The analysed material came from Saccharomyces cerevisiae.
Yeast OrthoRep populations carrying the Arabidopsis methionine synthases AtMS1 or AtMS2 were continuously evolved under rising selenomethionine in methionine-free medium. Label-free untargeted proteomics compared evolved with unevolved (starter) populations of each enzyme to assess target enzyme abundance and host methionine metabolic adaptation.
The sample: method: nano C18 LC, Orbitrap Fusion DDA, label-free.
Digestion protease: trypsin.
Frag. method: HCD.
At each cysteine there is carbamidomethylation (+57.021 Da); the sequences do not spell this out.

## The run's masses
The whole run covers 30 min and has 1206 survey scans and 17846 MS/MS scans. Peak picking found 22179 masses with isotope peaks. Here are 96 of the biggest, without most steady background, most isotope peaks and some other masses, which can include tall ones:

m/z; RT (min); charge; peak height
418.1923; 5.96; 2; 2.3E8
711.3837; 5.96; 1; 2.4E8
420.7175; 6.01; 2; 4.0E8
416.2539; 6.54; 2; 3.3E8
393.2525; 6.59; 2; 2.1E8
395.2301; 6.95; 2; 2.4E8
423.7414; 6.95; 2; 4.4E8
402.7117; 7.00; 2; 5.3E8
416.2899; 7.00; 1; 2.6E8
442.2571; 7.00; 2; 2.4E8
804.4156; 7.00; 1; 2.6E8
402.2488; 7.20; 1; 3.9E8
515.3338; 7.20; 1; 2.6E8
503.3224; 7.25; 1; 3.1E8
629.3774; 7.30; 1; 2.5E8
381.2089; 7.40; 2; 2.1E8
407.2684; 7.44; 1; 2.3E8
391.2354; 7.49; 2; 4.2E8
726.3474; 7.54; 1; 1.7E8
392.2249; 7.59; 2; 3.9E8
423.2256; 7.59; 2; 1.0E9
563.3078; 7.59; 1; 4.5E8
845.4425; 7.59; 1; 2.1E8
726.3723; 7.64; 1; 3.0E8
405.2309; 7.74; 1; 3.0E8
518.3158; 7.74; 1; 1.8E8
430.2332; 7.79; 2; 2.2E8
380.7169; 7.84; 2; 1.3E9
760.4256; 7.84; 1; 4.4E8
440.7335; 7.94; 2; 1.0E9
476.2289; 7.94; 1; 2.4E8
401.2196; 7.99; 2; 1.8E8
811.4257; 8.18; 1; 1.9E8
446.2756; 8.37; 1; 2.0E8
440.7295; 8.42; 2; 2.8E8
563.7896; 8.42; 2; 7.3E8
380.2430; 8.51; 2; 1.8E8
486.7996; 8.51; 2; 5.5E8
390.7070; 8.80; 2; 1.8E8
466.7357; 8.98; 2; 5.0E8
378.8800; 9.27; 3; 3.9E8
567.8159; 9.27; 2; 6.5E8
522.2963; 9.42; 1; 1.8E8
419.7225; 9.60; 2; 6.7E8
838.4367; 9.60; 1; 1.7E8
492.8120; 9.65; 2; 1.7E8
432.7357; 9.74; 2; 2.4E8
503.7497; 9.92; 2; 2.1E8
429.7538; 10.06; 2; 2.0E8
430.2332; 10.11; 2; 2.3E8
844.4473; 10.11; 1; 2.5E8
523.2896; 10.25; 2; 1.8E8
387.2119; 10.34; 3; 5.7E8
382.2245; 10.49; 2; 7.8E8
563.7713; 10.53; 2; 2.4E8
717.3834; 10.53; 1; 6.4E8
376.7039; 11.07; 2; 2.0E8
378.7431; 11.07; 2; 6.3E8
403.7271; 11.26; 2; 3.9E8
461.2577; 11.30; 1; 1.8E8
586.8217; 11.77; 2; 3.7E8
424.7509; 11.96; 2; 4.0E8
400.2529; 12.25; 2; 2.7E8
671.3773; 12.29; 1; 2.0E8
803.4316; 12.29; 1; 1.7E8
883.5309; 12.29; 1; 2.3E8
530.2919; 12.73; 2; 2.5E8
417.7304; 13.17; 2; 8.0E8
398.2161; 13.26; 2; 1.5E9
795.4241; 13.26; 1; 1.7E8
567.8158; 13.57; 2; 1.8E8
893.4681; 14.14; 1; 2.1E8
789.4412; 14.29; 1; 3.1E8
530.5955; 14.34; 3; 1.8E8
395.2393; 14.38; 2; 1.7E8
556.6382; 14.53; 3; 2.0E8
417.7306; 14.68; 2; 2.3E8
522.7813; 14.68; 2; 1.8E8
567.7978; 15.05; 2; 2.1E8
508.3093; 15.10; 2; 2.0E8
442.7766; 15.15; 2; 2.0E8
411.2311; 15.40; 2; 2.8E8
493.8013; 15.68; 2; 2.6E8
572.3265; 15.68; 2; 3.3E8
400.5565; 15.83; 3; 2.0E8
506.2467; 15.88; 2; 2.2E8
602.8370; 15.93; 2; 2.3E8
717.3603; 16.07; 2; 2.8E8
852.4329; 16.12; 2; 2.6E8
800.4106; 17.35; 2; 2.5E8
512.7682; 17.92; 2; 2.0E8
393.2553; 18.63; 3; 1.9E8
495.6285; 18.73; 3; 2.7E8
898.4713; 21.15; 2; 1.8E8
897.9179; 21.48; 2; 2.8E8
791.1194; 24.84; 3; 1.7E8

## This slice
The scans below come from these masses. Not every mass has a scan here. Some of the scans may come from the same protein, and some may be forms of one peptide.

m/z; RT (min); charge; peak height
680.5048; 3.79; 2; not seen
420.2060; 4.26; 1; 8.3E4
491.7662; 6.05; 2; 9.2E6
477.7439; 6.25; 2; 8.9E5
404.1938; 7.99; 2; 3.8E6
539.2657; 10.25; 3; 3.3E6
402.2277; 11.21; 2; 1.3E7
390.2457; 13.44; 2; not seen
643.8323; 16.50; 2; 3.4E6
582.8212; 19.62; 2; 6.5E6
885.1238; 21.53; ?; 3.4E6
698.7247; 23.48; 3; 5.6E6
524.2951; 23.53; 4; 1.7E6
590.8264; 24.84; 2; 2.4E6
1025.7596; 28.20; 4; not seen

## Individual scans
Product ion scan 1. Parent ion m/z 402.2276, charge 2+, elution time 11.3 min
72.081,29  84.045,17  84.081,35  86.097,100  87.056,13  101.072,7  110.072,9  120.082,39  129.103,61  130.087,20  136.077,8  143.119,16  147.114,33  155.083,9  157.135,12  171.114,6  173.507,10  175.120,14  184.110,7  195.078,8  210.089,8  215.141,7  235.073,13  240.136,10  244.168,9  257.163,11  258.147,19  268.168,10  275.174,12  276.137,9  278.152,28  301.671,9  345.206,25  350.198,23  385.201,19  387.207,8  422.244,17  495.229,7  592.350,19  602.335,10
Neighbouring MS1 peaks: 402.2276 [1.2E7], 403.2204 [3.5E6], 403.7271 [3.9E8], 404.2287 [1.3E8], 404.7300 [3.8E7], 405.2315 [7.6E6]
First choice: NPGLFQK
Probability: 99%
Protein: Adenine phosphoribosyltransferase 1 (APT1, P49435)
Ion assignments:
ion	m/z
y1	147.11
y2	275.17
y3	422.24
y4 2+	268.17
y5	592.35
y6 2+	345.21
y1-H2O	129.10
y1-NH3	130.09
y2-H2O	257.16
y2-NH3	258.15
b2-NH3	195.08
a1	87.06
a2	184.11
internal GL-CO	143.12
internal PG	155.08
internal GL	171.11
internal FQ	276.14
imm. Q-NH3	84.05
imm. K-NH3	84.08
imm. L/I	86.10
imm. Q	101.07
imm. F	120.08

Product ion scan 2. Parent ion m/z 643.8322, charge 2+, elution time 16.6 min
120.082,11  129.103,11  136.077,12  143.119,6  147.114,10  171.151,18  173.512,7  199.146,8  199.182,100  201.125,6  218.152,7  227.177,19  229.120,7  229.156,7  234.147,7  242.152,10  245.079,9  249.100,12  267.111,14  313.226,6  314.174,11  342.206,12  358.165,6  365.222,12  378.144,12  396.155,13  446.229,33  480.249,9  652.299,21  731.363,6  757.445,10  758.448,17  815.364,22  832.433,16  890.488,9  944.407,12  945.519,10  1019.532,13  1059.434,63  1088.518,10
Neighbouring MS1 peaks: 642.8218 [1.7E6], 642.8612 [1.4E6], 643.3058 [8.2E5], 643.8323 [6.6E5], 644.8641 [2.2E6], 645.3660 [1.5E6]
First choice: VVDLEDAVPDSK
Probability: 99%
Protein: Glutamate synthase [NADH] (GLT1, Q12680)
Ion assignments:
ion	m/z
y1	147.11
y2	234.15
y4	446.23
y7	731.36
y10	1088.52
b2	199.15
b3	314.17
y1-H2O	129.10
a2	171.15

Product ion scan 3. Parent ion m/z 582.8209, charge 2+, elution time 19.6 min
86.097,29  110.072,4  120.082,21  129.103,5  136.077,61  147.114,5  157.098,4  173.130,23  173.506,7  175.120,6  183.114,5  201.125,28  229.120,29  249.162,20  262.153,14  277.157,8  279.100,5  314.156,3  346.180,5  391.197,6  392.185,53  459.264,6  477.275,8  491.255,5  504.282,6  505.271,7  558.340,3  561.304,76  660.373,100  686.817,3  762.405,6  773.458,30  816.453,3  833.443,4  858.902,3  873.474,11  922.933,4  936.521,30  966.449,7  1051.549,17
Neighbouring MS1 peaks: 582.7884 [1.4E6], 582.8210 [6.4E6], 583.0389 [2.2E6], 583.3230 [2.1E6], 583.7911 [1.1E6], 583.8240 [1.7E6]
First choice: IDYIVGLESR
Probability: 99%
Protein: Adenine phosphoribosyltransferase 1 (APT1, P49435)
Ion assignments:
ion	m/z
y1	175.12
y2	262.15
y3	391.20
y4	504.28
y5	561.30
y6	660.37
y7	773.46
y8	936.52
y9	1051.55
b2	229.12
b3	392.19
b4	505.27
a2	201.13
a4	477.28
internal VG-CO	129.10
internal VG	157.10
internal YI-CO	249.16
internal YI	277.16
internal DY	279.10
internal DYIV	491.26
imm. L/I	86.10
imm. Y	136.08

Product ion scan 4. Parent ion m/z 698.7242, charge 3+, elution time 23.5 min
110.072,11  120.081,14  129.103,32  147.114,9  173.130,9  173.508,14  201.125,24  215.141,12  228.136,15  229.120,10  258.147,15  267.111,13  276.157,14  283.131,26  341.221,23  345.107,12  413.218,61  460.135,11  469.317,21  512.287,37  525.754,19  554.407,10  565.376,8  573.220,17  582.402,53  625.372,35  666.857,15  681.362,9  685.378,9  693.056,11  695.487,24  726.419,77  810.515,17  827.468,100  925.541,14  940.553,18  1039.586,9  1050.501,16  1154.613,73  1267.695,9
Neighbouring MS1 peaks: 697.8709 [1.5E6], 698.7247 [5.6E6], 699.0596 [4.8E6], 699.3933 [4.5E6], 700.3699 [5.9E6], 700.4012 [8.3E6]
First choice: KLNLILDDGGDLTTLVHEK
Probability: 99%
Protein: Adenosylhomocysteinase (SAH1, P39954)
Ion assignments:
ion	m/z
y1	147.11
y2	276.16
y3	413.22
y4	512.29
y5	625.37
y6	726.42
y7	827.47
y8	940.55
b4	469.32
b5	582.40
b6	695.49
b7	810.52
b8	925.54
b10	1039.59
b11	1154.61
b12	1267.70
y1-H2O	129.10
y2-H2O	258.15
b5-NH3	565.38
a5	554.41
prec-NH3 3+	693.06
internal LD-CO	201.13
internal LT	215.14
internal LN	228.14
internal LD	229.12
internal HE	267.11
internal LNL	341.22
internal DDGG	345.11
imm. H	110.07

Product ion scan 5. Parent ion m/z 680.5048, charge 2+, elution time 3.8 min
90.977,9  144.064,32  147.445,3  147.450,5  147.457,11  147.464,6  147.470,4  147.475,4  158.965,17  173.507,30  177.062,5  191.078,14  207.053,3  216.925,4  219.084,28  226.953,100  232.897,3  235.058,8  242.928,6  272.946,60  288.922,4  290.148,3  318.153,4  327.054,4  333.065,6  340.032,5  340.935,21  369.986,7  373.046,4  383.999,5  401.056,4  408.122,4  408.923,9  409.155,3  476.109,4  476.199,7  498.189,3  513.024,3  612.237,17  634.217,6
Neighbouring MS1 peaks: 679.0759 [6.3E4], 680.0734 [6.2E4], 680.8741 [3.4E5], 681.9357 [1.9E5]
First choice: not identified

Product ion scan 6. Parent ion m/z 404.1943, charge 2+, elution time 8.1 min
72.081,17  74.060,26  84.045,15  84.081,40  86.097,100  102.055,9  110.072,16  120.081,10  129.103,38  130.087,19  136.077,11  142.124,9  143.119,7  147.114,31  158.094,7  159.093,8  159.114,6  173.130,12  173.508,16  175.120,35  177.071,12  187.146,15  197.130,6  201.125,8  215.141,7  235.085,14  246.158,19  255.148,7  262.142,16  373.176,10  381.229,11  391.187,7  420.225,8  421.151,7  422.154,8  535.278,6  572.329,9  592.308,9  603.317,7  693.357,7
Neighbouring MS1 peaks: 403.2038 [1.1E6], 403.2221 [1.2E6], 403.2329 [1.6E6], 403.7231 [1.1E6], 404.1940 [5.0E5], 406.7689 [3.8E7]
First choice: TSIDEDK
Probability: 90%
Protein: Ectonucleotide pyrophosphatase/phosphodiesterase 1 (NPP1, P25353)
Ion assignments:
ion	m/z
y1	147.11
y2	262.14
y3	391.19
y1-H2O	129.10
y1-NH3	130.09
y3-H2O	373.18
a1	74.06
imm. E-H2O	84.05
imm. K-NH3	84.08
imm. L/I	86.10
imm. E	102.06

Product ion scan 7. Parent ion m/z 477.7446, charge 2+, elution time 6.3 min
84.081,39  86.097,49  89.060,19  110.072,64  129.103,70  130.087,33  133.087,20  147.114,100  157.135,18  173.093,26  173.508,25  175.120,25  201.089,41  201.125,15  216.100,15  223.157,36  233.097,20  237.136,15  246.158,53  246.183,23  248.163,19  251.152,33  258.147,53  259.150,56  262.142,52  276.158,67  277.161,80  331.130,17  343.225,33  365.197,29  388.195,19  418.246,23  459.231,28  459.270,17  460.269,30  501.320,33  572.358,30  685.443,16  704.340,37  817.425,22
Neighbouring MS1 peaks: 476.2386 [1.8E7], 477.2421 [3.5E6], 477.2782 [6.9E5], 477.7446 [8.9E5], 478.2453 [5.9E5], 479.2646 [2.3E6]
First choice: HLQQSDAR
Probability: 99%
Protein: eIF-2-alpha kinase activator GCN1 (GCN1, P33892)
Ion assignments:
ion	m/z
y1	175.12
y2	246.16
y6	704.34
y7	817.43
b2	251.15
y4-NH3 2+	216.10
a2	223.16
internal QSD	331.13
imm. L/I	86.10
imm. H	110.07

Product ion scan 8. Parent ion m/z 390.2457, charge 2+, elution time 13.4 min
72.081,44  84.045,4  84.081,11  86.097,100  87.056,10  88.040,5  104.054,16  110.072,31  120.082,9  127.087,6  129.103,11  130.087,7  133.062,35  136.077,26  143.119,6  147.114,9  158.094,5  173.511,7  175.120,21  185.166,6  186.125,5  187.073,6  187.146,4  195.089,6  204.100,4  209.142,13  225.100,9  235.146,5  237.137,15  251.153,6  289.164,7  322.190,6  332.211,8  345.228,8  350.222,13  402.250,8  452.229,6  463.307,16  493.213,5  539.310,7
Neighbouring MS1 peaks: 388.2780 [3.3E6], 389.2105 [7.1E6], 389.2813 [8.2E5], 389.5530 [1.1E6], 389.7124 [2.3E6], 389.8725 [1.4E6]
First choice: HVILLAN
Probability: 95%
Protein: Adenosylhomocysteinase (SAH1, P39954)
Ion assignments:
ion	m/z
y1	133.06
y2	204.10
b2	237.14
b3	350.22
b4	463.31
y2-NH3	187.07
b3-H2O	332.21
a2	209.14
imm. V	72.08
imm. L/I	86.10
imm. N	87.06
imm. H	110.07

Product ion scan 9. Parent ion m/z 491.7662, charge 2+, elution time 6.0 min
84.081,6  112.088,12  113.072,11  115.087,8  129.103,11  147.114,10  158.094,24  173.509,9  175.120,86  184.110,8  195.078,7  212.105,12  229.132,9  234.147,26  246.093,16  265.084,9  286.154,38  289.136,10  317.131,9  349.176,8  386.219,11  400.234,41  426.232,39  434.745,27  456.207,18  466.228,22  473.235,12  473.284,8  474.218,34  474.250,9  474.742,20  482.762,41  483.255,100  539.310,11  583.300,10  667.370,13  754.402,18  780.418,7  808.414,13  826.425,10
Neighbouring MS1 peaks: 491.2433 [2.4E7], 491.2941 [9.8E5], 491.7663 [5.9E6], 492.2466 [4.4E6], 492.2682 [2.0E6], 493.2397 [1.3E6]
First choice: NPSQRPQR
Probability: 99%
Protein: Small ribosomal subunit protein eS10B (RPS10B, P46784)
Ion assignments:
ion	m/z
y1	175.12
y3	400.23
y6 2+	386.22
y7 2+	434.75
b2	212.11
b5	583.30
b7	808.41
y1-NH3	158.09
y2-NH3	286.15
y4-NH3	539.31
y5-NH3	667.37
y6-NH3	754.40
y7-NH3 2+	426.23
b2-NH3	195.08
a2	184.11
a7	780.42
prec-H2O 2+	482.76
prec-NH3 2+	483.26
imm. R-NH3	112.09

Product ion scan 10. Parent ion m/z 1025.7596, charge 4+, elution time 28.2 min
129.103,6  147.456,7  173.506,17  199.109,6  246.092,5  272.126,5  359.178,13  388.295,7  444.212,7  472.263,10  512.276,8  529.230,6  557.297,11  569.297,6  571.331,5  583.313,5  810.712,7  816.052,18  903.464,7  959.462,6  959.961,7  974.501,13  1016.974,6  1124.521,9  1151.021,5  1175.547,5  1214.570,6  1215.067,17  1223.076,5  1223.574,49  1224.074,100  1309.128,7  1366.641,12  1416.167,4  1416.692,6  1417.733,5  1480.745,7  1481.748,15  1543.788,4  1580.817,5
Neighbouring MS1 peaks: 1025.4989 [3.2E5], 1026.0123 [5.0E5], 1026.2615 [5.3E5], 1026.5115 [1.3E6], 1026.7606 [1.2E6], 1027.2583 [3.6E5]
First choice: LSENIFAQAPSIVDGLPTSQNGFEDHWNAEEVTDLKK
Probability: 60%
Other candidates: none of these, 40%
Protein: Adenosylmethionine-8-amino-7-oxononanoate aminotransferase (BIO3, P50277), if the peptide is right
Ion assignments:
ion	m/z
y3	388.30
y16 2+	959.46
y21 2+	1223.08
b4	444.21
b5	557.30
b8	903.46
b9	974.50
y1-H2O	129.10
y8-H2O 2+	472.26
y21-NH3 2+	1214.57
y16 2+ M+1	959.96
y21-NH3 2+ M+1	1215.07

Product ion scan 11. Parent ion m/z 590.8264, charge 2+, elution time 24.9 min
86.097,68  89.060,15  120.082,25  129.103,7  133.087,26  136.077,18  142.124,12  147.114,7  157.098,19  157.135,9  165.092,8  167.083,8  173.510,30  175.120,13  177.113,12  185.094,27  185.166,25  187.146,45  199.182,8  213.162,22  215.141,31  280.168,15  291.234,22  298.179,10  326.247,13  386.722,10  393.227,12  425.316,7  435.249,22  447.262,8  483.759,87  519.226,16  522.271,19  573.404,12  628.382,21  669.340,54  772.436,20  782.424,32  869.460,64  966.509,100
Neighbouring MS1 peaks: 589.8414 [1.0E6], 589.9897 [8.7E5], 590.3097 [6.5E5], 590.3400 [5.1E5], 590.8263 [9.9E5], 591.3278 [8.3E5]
First choice: ITPSLFEAFR
Probability: 99%
Protein: Glucan 1,3-beta-glucosidase I/II (EXG1, P23776)
Ion assignments:
ion	m/z
y1	175.12
y3	393.23
y4	522.27
y5	669.34
y6	782.42
y7	869.46
y8	966.51
y8 2+	483.76
b2	215.14
a2	187.15
internal PS-CO	157.10
internal PS-H2O	167.08
internal PS	185.09
internal PSL-H2O	280.17
internal PSL	298.18
imm. L/I	86.10
imm. F	120.08

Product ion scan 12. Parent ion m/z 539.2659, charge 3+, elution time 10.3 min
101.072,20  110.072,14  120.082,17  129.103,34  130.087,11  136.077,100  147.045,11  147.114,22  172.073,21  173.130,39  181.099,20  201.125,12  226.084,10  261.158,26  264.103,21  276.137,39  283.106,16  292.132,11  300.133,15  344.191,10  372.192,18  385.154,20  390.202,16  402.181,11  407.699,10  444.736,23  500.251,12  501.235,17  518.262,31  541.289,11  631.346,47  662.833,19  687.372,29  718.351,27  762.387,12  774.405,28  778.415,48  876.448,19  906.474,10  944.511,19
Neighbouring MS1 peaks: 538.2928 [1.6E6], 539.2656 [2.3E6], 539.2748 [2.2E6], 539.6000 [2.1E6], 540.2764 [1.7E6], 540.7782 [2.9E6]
First choice: YQDQHGISPSDQIK
Probability: 90%
Protein: Adenosylmethionine-8-amino-7-oxononanoate aminotransferase (BIO3, P50277)
Ion assignments:
ion	m/z
y1	147.11
y6	687.37
y6 2+	344.19
y7	774.41
y9	944.51
y10 2+	541.29
y12 2+	662.83
b2	292.13
y1-H2O	129.10
y1-NH3	130.09
y13-NH3 2+	718.35
imm. Q	101.07
imm. H	110.07
imm. Y	136.08

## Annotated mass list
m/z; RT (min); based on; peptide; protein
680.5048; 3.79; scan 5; unlabelled; -
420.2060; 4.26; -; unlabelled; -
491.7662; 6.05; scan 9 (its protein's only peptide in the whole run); NPSQRPQR; RPS10B (rests on one peptide)
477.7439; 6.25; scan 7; HLQQSDAR; GCN1
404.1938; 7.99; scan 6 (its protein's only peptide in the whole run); TSIDEDK; NPP1 (rests on one peptide)
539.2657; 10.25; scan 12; YQDQHGISPSDQIK; BIO3
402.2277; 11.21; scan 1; NPGLFQK; APT1
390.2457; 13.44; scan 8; HVILLAN; SAH1
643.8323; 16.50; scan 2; VVDLEDAVPDSK; GLT1
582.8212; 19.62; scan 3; IDYIVGLESR; APT1
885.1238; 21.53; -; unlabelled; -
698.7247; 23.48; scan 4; KLNLILDDGGDLTTLVHEK; SAH1
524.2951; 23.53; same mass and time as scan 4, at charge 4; KLNLILDDGGDLTTLVHEK; SAH1
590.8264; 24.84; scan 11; ITPSLFEAFR; EXG1
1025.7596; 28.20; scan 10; LSENIFAQAPSIVDGLPTSQNGFEDHWNAEEVTDLKK (uncertain); BIO3, if the peptide is right

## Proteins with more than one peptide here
- Scans 1 and 3: 2 peptides of Adenine phosphoribosyltransferase 1 (APT1, P49435). These scans cover residues 36-42 and 60-69 of its 187 residues.
- Scans 4 and 8: 2 peptides of Adenosylhomocysteinase (SAH1, P39954). These scans cover residues 127-145 and 338-344 of its 449 residues.